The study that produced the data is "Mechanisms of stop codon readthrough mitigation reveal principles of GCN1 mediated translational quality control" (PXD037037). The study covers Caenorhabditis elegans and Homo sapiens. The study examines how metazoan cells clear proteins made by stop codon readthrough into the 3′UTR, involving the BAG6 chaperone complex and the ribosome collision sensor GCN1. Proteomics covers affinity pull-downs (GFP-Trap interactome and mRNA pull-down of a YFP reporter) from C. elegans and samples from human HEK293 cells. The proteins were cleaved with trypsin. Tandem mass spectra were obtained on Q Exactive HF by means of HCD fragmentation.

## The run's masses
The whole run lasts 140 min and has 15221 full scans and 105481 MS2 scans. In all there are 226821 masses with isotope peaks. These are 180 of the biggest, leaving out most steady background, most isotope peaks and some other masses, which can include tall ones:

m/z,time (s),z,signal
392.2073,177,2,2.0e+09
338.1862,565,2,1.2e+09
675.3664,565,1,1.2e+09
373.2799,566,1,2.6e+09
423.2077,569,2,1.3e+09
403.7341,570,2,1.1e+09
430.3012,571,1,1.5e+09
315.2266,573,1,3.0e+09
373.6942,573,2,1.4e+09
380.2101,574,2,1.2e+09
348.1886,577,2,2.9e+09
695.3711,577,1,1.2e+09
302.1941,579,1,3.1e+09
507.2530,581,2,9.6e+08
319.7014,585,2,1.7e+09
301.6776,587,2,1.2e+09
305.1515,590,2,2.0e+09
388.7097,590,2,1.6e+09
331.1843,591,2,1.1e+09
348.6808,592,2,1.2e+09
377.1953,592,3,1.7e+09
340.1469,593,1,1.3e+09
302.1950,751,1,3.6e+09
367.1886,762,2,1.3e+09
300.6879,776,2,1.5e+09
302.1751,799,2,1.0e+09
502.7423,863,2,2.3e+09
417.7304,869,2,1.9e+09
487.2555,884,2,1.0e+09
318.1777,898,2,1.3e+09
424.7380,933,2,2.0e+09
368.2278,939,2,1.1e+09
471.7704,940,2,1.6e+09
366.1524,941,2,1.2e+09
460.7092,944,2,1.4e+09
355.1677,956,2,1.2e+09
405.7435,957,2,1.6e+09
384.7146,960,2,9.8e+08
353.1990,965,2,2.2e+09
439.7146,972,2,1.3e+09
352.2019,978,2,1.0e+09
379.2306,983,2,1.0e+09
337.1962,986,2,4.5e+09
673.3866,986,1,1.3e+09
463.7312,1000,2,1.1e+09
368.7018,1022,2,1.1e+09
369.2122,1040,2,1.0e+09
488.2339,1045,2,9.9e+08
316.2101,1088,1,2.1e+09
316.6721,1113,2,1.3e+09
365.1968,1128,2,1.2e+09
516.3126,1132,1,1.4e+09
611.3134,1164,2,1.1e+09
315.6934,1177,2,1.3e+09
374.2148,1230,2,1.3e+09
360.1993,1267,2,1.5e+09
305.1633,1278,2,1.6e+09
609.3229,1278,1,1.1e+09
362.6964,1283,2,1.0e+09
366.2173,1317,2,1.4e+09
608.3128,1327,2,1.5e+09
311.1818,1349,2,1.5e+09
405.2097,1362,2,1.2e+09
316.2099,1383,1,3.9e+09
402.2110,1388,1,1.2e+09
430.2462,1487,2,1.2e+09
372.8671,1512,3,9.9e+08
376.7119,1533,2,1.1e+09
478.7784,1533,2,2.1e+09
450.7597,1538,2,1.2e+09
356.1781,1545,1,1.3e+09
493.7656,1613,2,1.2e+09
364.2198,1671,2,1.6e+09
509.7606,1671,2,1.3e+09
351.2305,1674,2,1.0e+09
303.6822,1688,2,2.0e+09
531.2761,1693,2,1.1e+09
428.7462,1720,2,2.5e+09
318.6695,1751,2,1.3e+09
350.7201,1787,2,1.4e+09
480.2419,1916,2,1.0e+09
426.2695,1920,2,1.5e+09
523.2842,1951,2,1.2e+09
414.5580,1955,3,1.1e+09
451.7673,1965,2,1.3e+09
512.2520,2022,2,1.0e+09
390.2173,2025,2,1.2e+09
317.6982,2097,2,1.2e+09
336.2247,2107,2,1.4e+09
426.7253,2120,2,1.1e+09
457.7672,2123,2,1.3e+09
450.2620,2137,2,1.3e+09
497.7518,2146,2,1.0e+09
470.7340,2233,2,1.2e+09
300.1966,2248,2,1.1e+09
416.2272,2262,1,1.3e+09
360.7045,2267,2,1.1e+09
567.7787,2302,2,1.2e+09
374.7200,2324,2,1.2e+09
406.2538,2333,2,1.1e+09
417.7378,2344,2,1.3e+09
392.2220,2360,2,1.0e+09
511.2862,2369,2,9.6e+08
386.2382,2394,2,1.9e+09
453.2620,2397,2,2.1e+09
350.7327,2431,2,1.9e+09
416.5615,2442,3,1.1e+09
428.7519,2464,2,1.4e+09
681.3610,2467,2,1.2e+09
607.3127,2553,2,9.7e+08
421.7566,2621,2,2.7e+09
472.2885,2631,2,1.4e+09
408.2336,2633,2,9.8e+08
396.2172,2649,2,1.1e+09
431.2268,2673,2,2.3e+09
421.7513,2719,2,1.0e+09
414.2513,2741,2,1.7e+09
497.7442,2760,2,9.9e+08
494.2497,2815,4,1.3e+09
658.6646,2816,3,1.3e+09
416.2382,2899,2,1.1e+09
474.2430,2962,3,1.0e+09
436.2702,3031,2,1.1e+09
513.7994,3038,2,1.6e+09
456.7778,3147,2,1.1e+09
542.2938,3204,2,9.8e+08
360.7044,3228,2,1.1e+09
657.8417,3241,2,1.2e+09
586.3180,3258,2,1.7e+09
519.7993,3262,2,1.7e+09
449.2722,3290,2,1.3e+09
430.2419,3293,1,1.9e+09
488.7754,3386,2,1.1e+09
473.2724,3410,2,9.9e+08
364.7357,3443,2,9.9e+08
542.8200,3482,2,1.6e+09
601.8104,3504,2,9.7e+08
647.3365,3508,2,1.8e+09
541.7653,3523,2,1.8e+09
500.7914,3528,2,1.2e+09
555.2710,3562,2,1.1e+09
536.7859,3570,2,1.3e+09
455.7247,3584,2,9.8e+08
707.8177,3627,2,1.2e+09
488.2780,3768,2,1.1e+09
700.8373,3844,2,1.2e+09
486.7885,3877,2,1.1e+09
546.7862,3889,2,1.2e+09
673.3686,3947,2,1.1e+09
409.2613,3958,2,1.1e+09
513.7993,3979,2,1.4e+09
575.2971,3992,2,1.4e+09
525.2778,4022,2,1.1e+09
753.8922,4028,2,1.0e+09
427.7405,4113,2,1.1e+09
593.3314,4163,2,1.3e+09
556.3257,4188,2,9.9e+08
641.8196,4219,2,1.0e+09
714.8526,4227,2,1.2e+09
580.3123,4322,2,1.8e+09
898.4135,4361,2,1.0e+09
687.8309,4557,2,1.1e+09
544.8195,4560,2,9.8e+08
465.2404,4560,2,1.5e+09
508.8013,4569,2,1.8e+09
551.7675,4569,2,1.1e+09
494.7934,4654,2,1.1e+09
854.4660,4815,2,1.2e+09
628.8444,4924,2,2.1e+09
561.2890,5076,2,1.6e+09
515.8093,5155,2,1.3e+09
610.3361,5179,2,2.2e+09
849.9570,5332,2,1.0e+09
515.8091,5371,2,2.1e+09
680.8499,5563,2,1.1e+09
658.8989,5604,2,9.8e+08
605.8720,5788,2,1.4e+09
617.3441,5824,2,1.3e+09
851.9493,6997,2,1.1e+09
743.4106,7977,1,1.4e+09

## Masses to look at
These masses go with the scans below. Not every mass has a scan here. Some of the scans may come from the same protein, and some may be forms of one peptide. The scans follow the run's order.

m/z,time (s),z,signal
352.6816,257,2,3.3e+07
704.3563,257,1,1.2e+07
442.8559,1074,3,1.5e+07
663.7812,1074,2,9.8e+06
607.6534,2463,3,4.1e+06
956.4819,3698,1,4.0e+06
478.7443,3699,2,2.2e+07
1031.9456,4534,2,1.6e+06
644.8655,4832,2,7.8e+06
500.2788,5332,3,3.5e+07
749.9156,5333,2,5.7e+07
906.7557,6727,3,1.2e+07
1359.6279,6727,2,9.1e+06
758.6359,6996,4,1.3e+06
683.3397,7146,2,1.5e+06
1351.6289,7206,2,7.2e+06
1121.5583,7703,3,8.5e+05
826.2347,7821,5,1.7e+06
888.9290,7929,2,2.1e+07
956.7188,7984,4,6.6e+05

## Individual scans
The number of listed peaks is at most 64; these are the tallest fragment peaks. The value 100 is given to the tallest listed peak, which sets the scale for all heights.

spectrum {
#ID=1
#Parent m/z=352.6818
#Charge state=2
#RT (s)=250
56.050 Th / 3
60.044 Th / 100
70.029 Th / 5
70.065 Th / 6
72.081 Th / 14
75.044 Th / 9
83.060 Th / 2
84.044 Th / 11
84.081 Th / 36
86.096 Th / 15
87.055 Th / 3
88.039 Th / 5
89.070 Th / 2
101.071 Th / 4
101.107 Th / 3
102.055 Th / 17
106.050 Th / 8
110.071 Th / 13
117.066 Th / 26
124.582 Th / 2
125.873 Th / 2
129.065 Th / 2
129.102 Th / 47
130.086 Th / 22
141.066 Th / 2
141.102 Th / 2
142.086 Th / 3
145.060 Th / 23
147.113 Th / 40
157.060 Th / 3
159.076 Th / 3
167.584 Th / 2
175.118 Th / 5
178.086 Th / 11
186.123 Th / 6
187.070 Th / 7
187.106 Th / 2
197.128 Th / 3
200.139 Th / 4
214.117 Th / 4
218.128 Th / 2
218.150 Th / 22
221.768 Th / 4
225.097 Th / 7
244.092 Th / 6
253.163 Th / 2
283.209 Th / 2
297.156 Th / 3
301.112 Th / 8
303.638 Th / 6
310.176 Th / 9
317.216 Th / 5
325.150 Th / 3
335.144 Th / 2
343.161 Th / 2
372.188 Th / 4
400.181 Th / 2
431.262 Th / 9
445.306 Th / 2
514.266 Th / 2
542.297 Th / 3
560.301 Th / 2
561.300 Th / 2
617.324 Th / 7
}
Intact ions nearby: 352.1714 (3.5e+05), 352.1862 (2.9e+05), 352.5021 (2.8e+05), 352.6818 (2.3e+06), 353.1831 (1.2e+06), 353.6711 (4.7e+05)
Ions assigned:
y1+ +K	147.113
y2+ +A	218.150
y3+ +V	317.216
y4+ +N	431.262
y5+ +E	560.301
y6+ +G	617.324
b2+ +SG	145.060
y1-H2O+	129.102
y1-NH3+	130.086
y2-H2O+	200.139
y5-H2O+	542.297
a1+	60.044
a2+	117.066
int GE-CO	159.076
int NV-CO	186.123
int GE	187.070
int NV	214.117
int EN	244.092
int GEN	301.112
int ENV-H2O	325.150
int ENV	343.161
int GENV	400.181
immonium V	72.081
immonium E-H2O	84.044
immonium K-NH3	84.081
immonium N	87.055
immonium K	101.107
immonium E	102.055
Best match: SGENVAK (confidence 0.99)

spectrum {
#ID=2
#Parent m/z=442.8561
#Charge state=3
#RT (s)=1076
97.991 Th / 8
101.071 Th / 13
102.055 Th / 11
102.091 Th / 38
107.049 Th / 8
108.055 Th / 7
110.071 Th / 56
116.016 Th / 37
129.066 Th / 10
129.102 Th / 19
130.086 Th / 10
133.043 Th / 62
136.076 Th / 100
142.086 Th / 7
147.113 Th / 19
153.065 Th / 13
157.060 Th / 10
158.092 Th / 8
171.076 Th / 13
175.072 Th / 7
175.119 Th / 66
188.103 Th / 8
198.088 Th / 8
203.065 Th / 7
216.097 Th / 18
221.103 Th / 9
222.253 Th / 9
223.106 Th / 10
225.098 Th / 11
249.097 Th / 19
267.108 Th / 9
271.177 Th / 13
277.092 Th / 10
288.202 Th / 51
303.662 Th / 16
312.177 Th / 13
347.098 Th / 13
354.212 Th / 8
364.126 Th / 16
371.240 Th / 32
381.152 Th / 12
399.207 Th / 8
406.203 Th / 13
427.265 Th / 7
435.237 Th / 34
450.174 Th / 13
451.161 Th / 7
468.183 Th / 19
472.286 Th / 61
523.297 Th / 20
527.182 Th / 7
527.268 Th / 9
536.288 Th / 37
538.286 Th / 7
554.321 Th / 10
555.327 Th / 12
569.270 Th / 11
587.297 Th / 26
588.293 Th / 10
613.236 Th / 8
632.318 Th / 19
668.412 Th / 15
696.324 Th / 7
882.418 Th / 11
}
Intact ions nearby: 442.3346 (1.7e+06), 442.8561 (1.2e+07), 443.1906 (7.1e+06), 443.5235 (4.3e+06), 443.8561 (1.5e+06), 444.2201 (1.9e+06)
Ions assigned:
y1+ +R	175.119
y2+ +I	288.202
y3+ +M(ox)	435.237
y4+ +T	536.288
y5+ +C(cam)	696.324
b3+ +NEH	381.152
b4+ +S	468.183
y1-NH3+	158.092
y2-NH3+	271.177
y3-CH4SO+	371.240
y4-CH4SO+	472.286
y5-CH4SO+	632.318
y7-CH4SO+	882.418
b3-NH3+	364.126
b4-H2O+	450.174
b4-NH3+	451.161
b5-H2O+	613.236
a2+	216.097
immonium E	102.055
immonium H	110.071
immonium C(cam)	133.043
immonium Y	136.076
Best match: NEHSYC(cam)TM(ox)IR (confidence 0.99)

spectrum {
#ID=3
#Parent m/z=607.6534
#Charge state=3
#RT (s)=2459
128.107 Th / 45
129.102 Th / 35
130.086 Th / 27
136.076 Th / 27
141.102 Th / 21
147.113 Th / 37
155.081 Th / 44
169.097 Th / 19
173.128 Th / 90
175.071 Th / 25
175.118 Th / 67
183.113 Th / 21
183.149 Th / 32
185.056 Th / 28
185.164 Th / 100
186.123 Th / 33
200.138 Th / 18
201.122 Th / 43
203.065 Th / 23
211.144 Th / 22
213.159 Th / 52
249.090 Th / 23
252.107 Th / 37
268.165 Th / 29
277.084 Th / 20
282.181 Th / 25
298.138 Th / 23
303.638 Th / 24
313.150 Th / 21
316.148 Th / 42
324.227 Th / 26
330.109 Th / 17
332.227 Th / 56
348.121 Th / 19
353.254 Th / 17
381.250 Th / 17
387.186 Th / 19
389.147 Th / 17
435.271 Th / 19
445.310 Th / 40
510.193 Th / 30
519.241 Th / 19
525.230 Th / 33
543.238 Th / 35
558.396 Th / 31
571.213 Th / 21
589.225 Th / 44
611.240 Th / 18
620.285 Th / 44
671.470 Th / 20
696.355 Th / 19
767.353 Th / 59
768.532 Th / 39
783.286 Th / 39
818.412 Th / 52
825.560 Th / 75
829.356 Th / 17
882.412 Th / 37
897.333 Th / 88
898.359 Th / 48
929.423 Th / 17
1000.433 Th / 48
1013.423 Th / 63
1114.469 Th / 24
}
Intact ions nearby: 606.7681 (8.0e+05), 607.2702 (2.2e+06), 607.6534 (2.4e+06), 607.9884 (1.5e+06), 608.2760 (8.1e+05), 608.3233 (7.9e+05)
Ions assigned:
y1+ +K	147.113
y2+ +K(cam)	332.227
y3+ +I	445.310
y4+ +I	558.396
y5+ +L	671.470
y6+ +P	768.532
y7+ +G	825.560
b2+ +HN	252.107
b4+ +EE	510.193
b5+ +T	611.240
b7+ +GD	783.286
b8+ +N	897.333
y1-H2O+	129.102
y1-NH3+	130.086
int GPL	268.165
int PLI	324.227
int GPLI	381.250
Best match: HNEETGDNVGPLIIK(cam)K (confidence 0.90)

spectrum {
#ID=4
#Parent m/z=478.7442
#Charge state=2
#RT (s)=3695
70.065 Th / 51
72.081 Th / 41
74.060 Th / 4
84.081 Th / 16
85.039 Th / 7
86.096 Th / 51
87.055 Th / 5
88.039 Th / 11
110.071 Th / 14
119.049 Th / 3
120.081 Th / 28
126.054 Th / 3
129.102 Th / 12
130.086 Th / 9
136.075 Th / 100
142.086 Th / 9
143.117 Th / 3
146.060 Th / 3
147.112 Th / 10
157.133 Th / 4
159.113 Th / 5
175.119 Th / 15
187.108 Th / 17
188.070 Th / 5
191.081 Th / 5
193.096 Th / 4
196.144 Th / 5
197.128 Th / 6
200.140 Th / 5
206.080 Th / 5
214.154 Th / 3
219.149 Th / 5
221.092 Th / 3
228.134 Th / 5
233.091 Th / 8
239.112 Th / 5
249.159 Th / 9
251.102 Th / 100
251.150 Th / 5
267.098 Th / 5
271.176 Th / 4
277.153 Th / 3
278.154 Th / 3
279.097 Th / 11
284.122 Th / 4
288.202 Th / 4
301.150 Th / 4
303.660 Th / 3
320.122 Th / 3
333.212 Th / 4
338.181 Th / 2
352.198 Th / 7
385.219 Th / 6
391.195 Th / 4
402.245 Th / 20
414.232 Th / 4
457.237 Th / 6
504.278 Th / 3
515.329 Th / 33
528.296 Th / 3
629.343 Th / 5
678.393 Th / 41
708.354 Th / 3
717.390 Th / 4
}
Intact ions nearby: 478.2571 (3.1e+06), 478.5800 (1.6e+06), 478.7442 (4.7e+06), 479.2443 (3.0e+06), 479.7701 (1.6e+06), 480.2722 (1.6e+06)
Ions assigned:
y1+ +R	175.119
y2+ +I	288.202
y3+ +N	402.245
y4+ +I	515.329
y5+ +Y	678.393
b2+ +DY	279.097
y2-NH3+	271.176
y3-NH3+	385.219
a1+	88.039
a2+	251.102
int IN-CO	200.140
int IN	228.134
int YI-CO	249.159
int YI	277.153
int YIN	391.195
int YINI	504.278
immonium L/I	86.096
immonium N	87.055
immonium Y	136.075
Best match: DYYINIR (confidence 0.90) / DYYLNIR (confidence 0.05)
The I/L forms fit the peaks equally well.

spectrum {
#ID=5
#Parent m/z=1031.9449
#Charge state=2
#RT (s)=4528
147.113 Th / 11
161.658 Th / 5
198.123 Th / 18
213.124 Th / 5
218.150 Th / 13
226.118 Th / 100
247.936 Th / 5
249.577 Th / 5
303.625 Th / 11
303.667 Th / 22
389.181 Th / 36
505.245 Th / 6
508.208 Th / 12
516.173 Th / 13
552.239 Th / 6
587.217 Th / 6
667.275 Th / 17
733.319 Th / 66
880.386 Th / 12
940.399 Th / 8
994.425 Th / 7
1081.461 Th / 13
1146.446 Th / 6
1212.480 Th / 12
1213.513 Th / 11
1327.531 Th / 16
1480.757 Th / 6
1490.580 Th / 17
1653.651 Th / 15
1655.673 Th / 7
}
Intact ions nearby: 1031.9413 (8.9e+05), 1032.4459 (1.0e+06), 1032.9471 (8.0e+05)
Ions assigned:
y1+ +K	147.113
y2+ +A	218.150
y6+	733.319
y7+ +F	880.386
y8+ +N	994.425
y9+ +S	1081.461
y11+ +DM	1327.531
y12+ +Y	1490.580
y13+ +Y	1653.651
int PQY	389.181
int PQ(deam)C(cam)E	516.173
int PQ(deam)C(cam)EA	587.217
int PQYYD	667.275
Best match: IAPQYYDMSNFPQ(deam)C(cam)EAK (confidence 0.70) / something else (confidence 0.30)

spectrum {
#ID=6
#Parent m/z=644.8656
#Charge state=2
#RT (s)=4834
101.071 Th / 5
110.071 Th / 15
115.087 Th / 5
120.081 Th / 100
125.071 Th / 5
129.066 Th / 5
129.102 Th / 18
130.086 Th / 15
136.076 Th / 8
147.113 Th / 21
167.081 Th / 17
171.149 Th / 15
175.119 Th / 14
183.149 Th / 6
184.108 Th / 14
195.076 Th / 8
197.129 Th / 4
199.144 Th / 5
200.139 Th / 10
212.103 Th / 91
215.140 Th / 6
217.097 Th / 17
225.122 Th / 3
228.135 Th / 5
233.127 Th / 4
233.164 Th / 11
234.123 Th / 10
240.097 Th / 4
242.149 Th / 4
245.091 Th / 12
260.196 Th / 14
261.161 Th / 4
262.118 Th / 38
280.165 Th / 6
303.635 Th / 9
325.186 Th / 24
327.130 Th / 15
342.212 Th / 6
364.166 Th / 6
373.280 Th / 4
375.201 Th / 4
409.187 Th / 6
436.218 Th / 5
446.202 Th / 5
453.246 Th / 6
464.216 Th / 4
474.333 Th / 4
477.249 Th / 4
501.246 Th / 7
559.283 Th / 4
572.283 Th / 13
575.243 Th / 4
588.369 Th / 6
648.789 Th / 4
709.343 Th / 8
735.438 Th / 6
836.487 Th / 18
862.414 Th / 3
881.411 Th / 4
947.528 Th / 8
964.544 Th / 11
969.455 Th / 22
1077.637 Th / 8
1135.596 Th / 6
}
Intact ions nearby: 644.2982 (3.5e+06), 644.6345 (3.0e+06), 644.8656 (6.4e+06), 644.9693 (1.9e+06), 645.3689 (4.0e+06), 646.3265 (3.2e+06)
Ions assigned:
y1+ +K	147.113
y2+ +L	260.196
y3+ +I	373.280
y5+ +NT	588.369
y6+ +F	735.438
y7+ +T	836.487
y8+ +Q	964.544
y9+ +L	1077.637
b2+ +PN	212.103
b3+ +L	325.186
b4+ +Q	453.246
y1-H2O+	129.102
y1-NH3+	130.086
b2-NH3+	195.076
b4-NH3+	436.218
a2+	184.108
int TI-H2O	197.129
int NL-CO	200.139
int TI	215.140
int NL	228.135
int FN-CO	234.123
int LQ	242.149
int FN	262.118
int TFNT	464.216
immonium Q	101.071
immonium F	120.081
Best match: PNLQTFNTILK (confidence 0.99)

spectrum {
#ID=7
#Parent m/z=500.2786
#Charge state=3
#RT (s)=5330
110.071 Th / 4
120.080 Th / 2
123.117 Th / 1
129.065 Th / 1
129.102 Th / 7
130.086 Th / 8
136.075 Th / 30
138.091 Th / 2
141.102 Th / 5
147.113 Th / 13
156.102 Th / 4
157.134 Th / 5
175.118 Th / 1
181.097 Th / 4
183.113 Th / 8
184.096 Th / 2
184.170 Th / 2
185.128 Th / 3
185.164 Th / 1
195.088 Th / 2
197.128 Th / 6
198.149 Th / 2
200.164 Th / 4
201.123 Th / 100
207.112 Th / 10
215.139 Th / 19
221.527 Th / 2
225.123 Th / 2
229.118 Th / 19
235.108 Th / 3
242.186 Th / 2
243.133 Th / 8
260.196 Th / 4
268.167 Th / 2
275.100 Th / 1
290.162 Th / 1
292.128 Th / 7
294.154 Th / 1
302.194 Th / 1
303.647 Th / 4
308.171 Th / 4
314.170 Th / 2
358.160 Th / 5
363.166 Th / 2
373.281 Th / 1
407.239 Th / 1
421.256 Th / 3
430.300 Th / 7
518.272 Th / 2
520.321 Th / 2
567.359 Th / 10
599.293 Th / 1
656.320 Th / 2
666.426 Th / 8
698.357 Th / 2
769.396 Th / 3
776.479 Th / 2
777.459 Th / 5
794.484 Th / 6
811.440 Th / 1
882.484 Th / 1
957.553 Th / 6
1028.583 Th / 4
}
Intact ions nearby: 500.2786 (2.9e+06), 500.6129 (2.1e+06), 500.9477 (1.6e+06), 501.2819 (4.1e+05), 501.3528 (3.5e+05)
Ions assigned:
y1+ +K	147.113
y2+ +L	260.196
y3+ +L	373.281
y4+ +G	430.300
y5+ +H	567.359
y6+ +V	666.426
y7+ +Q	794.484
y8+ +Y	957.553
y9+ +A	1028.583
b2+ +DL	229.118
b3+ +E	358.160
y1-H2O+	129.102
y1-NH3+	130.086
y2-H2O+	242.186
y7-NH3+	777.459
a2+	201.123
int LA-CO	157.134
int LA	185.128
int HG	195.088
int AY-CO	207.112
int LE-CO	215.139
int LE-H2O	225.123
int AY	235.108
int LE	243.133
int YQ	292.128
int VHG	294.154
int HGL	308.171
int ELA	314.170
int AYQ	363.166
int VHGL	407.239
int HGLL	421.256
immonium H	110.071
immonium Y	136.075
Best match: DLELAYQVHGLLK (confidence 0.99)

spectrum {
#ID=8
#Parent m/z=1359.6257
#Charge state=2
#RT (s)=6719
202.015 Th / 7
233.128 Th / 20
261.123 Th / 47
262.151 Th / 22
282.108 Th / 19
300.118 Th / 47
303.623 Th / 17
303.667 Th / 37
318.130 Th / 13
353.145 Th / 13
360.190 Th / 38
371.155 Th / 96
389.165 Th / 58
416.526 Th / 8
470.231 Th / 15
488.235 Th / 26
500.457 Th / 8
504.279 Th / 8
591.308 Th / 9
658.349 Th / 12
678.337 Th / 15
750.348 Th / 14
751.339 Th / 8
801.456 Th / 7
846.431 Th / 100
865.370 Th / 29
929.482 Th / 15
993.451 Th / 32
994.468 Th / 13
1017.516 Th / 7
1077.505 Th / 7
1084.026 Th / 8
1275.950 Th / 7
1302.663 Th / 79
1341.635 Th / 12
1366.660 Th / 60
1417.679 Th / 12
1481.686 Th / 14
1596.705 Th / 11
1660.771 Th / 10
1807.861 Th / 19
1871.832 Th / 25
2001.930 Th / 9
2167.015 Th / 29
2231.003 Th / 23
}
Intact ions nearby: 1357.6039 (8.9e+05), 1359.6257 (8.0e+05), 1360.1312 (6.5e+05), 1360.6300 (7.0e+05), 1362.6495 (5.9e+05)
Ions assigned:
y2+ +SR	262.151
y4+ +LE	504.279
y5+ +S	591.308
y6+ +S	678.337
y8+ +PA	846.431
y9+ +M(ox)	993.451
y12+ +PYL	1366.660
y13+ +D	1481.686
y14+ +D	1596.705
y16+ +FQ	1871.832
y19+ +PYV	2231.003
b3+ +DTT	318.130
b4+ +A	389.165
b5+ +V	488.235
b9+	994.468
y12-CH4SO+	1302.663
y15-CH4SO+	1660.771
y19-CH4SO+	2167.015
b3-H2O+	300.118
b4-H2O+	371.155
b5-H2O+	470.231
int PY-CO	233.128
int PY	261.123
int VPY	360.190
Best match: DTTAVPYVFQDDPYLM(ox)PASSLESR (confidence 0.99)

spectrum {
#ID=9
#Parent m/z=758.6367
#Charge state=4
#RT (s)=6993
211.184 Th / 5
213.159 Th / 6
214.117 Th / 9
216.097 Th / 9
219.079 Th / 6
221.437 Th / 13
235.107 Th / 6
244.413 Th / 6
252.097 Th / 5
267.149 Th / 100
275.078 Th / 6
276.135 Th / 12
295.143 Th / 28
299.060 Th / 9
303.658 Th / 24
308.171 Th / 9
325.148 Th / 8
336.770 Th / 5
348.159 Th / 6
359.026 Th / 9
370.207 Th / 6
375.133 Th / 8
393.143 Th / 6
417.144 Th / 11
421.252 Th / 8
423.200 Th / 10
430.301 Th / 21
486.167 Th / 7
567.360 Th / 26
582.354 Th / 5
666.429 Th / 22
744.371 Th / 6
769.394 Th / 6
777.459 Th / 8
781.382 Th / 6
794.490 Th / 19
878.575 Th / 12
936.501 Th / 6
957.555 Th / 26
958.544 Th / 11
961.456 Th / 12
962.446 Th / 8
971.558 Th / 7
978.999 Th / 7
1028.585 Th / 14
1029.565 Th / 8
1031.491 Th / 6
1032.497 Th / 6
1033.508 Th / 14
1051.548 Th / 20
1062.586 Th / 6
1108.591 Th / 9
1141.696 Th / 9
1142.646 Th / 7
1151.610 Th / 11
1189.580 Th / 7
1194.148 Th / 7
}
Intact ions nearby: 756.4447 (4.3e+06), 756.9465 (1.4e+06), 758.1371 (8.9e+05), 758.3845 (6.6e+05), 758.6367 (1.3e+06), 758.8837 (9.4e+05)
Ions assigned:
y4+	430.301
y5+ +H	567.360
y6+ +V	666.429
y7+ +Q	794.490
y8+ +Y	957.555
y9+ +A	1028.585
y18++	1051.548
y20++ +SI	1151.610
b2+ +FF	295.143
b3+ +Q	423.200
y7-NH3+	777.459
a2+	267.149
int QS	216.097
int AM(ox)	219.079
int AY	235.107
int FQ	276.135
int HGL	308.171
int M(ox)SI	348.159
int SAM(ox)S	393.143
int HGLL	421.252
Best match: FFQSAM(ox)SIC(cam)SSLRDLELAYQVHGLLK with an M+2 precursor (confidence 0.90)

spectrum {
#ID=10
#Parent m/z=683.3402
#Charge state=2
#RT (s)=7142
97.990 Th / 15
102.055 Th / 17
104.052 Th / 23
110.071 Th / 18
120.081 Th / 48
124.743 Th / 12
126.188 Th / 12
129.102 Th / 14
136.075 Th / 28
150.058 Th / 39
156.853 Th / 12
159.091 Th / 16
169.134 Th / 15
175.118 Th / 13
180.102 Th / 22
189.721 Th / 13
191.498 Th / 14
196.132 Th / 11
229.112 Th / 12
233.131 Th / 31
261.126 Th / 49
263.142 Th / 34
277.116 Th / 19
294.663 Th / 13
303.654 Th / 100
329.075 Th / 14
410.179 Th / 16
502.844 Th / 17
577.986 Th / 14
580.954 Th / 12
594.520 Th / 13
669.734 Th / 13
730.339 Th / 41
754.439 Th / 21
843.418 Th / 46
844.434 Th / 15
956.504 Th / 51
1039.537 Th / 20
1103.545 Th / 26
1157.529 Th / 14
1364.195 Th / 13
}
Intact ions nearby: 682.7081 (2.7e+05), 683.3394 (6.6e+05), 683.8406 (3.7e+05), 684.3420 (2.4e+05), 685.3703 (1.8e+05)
Ions assigned:
y1+ +M	150.058
y2+ +L	263.142
y3+ +M(ox)	410.179
b6+	730.339
b7+ +I	843.418
b8+ +L	956.504
b9+ +M(ox)	1103.545
b9-CH4SO+	1039.537
immonium E	102.055
immonium M	104.052
Best match: SDLREEILM(ox)LM (confidence 0.99)

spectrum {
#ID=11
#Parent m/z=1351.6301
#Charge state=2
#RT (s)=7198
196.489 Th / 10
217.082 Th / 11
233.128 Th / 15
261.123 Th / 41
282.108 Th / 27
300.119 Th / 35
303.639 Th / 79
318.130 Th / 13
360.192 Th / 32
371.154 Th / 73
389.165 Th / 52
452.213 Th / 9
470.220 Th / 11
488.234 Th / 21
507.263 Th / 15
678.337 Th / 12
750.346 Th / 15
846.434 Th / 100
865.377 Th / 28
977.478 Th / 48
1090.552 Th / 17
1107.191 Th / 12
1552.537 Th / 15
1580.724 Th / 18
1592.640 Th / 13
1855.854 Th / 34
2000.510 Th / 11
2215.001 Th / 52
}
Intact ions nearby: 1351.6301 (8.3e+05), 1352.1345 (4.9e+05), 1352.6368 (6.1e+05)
Compared with scan 8, the neutral mass is about 15.99 Da lighter. Shared peaks include scan 8's b3+, b4+, b5+, y6+ and y8+. Shifted by that mass: scan 8's y9+ to 977.478, y14+ to 1580.724, y16+ to 1855.854, y19+ to 2215.001.
Ions assigned:
y6+	678.337
y8+ +PA	846.434
y9+ +M	977.478
y10+ +L	1090.552
y14+	1580.724
y16+ +FQ	1855.854
y19+ +PYV	2215.001
b2+ +DT	217.082
b3+ +T	318.130
b4+ +A	389.165
b5+ +V	488.234
b3-H2O+	300.119
b4-H2O+	371.154
b5-H2O+	470.220
int PY-CO	233.128
int PY	261.123
int VPY	360.192
int PYVF	507.263
int PYVFQD	750.346
Best match: DTTAVPYVFQDDPYLMPASSLESR (confidence 0.90)

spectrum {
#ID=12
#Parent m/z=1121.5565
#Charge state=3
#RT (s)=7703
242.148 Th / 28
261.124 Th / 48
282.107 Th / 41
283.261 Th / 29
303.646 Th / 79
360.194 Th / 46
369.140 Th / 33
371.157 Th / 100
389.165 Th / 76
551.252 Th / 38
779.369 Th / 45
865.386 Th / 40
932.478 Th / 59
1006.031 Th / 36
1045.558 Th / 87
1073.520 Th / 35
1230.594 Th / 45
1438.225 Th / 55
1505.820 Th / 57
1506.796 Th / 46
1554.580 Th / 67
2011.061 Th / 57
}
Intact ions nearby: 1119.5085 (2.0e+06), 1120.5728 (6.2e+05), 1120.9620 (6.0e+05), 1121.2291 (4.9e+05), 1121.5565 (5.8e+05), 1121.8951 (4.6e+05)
Ions assigned: -
Best match: unassigned

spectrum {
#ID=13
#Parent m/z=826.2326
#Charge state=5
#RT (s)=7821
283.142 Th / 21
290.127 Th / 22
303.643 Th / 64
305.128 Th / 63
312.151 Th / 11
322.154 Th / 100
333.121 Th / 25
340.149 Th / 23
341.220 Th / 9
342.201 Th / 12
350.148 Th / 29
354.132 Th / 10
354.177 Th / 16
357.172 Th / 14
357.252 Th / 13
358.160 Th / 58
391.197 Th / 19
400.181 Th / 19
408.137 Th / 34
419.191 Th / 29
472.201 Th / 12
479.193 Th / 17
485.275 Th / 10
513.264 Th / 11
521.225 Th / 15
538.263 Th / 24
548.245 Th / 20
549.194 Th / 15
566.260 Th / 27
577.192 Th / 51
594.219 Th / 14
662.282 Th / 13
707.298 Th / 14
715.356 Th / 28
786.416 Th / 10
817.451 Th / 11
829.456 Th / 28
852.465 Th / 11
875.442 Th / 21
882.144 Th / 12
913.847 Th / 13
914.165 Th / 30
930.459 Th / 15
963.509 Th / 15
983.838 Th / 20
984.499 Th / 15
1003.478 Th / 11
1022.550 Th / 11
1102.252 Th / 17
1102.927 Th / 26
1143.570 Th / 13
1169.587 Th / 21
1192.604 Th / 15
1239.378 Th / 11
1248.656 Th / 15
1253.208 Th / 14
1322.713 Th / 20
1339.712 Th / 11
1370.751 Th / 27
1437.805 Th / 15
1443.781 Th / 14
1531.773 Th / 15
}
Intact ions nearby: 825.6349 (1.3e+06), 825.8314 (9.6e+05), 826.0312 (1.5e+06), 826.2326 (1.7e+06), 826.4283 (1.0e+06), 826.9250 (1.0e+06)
Ions assigned:
y3+ +IPK	357.252
y22++	1253.208
y24+++ +PH	913.847
y25++ +F	1443.781
y29+++	1102.252
b2+ +WY	350.148
b3+ +E	479.193
b4+ +D	594.219
b5+ +L	707.298
a2+	322.154
Best match: WYEDLIPSAYFPHSQTM(ox)IHLLQALDVANRLEVIPK with an M+3 precursor (confidence 0.85) / something else (confidence 0.15)

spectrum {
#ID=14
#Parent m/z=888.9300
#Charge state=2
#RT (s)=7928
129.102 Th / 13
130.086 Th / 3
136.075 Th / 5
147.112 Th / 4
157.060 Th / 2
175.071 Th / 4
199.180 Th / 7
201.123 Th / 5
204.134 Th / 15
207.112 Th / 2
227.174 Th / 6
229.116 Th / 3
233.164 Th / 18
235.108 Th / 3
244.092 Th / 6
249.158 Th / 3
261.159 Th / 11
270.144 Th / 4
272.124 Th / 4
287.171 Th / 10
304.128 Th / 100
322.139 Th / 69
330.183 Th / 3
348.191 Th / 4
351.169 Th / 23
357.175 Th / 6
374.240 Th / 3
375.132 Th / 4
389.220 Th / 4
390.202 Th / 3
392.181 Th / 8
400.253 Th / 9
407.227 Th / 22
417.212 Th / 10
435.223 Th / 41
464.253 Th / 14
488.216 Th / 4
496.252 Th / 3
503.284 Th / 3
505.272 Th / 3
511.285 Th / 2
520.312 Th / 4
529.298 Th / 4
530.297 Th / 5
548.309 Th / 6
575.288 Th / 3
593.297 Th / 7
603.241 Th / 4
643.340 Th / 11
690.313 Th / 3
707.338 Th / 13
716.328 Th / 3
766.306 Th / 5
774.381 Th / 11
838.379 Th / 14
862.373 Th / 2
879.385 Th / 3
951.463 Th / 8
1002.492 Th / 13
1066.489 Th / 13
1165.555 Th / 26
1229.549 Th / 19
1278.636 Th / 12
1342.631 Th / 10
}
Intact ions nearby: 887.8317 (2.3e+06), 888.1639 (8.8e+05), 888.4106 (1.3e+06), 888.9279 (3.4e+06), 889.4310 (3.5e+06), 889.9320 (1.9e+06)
Ions assigned:
y1+ +K	147.112
y2+ +G	204.134
y3+ +M(ox)	351.169
y4+ +L	464.253
y5+ +E	593.297
y6+ +N	707.338
y7+ +M	838.379
y8+ +I	951.463
y9+ +D	1066.489
y10+ +Y	1229.549
y11+ +I	1342.631
b2+ +SS	175.071
b3+ +F	322.139
b4+ +I	435.223
b5+ +I	548.309
y1-H2O+	129.102
y1-NH3+	130.086
y3-CH4SO+	287.171
y4-CH4SO+	400.253
y5-CH4SO+	529.298
y5-H2O+	575.288
y6-CH4SO+	643.340
y6-NH3+	690.313
y7-CH4SO+	774.381
y9-CH4SO+	1002.492
y10-CH4SO+	1165.555
y11-CH4SO+	1278.636
b2-H2O+	157.060
b3-H2O+	304.128
b4-H2O+	417.212
b5-H2O+	530.297
a4+	407.227
a5+	520.312
int II-CO	199.180
int DI-CO	201.123
int SF-CO	207.112
int II	227.174
int DI	229.116
int FI-CO	233.164
int SF	235.108
int NE	244.092
int FI	261.159
int SFI-H2O	330.183
int SFI	348.191
int NEL	357.175
int FII	374.240
int MNE	375.132
int IYD	392.181
int IMNE	488.216
immonium Y	136.075
Best match: SSFIIYDIMNELM(ox)GK (confidence 0.99)

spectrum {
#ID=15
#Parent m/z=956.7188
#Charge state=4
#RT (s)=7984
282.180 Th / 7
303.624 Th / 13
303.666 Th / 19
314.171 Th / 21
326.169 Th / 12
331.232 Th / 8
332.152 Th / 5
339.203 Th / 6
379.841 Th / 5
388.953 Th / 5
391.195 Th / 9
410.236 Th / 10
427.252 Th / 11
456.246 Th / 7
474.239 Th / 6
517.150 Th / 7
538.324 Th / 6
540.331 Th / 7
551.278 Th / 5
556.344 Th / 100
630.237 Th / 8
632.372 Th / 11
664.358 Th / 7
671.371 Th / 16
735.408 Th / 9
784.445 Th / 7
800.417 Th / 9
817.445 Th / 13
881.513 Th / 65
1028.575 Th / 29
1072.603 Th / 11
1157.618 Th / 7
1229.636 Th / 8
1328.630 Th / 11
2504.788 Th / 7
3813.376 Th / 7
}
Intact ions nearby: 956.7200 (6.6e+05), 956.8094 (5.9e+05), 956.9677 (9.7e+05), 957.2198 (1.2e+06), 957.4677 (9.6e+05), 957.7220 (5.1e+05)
Ions assigned:
y3+ +LAK	331.232
y5+ +PQ	556.344
y6+ +D	671.371
y8+ +PL	881.513
y9+ +F	1028.575
y10+ +E	1157.618
b3+ +ALE	314.171
b4+ +L	427.252
b7+ +LNY	817.445
b10+ +LAA	1072.603
b7-NH3+	800.417
int PLD	326.169
int PQL	339.203
int LNY	391.195
int PQLA	410.236
int PLDPQ	551.278
Best match: ALELLNYLAALNDDGDLTELGSM(ox)M(ox)AEFPLDPQLAK (confidence 0.90)

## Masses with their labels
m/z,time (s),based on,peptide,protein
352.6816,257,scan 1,SGENVAK,PTCD3
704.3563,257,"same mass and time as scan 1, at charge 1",SGENVAK,PTCD3
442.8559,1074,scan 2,NEHSYC(cam)TM(ox)IR,PTCD3
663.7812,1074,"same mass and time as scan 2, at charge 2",NEHSYC(cam)TM(ox)IR,PTCD3
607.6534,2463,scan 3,HNEETGDNVGPLIIK(cam)K,CISD1
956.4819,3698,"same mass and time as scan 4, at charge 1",DYYINIR,DHX15 (or a close relative)
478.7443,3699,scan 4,DYYINIR,DHX15 (or a close relative)
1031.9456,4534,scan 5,IAPQYYDMSNFPQ(deam)C(cam)EAK (uncertain),"DHX15, if the peptide is right"
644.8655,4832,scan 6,PNLQTFNTILK,PTCD3
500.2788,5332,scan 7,DLELAYQVHGLLK,PTCD3
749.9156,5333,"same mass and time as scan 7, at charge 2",DLELAYQVHGLLK,PTCD3
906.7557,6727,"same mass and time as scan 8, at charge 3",DTTAVPYVFQDDPYLM(ox)PASSLESR,PTCD3
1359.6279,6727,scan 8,DTTAVPYVFQDDPYLM(ox)PASSLESR,PTCD3
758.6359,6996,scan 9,FFQSAM(ox)SIC(cam)SSLRDLELAYQVHGLLK with an M+2 precursor,PTCD3
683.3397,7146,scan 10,SDLREEILM(ox)LM,PTCD3
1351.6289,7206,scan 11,DTTAVPYVFQDDPYLMPASSLESR,PTCD3
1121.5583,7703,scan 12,not assigned,-
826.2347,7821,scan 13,WYEDLIPSAYFPHSQTM(ox)IHLLQALDVANRLEVIPK with an M+3 precursor,PTCD3
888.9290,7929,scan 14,SSFIIYDIMNELM(ox)GK,PTCD3
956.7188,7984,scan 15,ALELLNYLAALNDDGDLTELGSM(ox)M(ox)AEFPLDPQLAK,DHX15

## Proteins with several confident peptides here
- Scans 1, 2, 6, 7, 8, 9, 10, 11, 13 and 14: 9 peptides of Small ribosomal subunit protein mS39 (PTCD3, Q96EY7, Homo sapiens). These scans cover residues 81-104, 112-118, 255-264, 330-340, 389-403, 415-440, 477-511 and 525-535 of its 689 residues.
- Scans 4 and 15: 2 peptides of ATP-dependent RNA helicase DHX15 (DHX15, O43143, Homo sapiens). These scans cover residues 539-573 and 684-690 of its 795 residues. 1 of the peptides could also come from a close relative. Scan 5 may belong here too.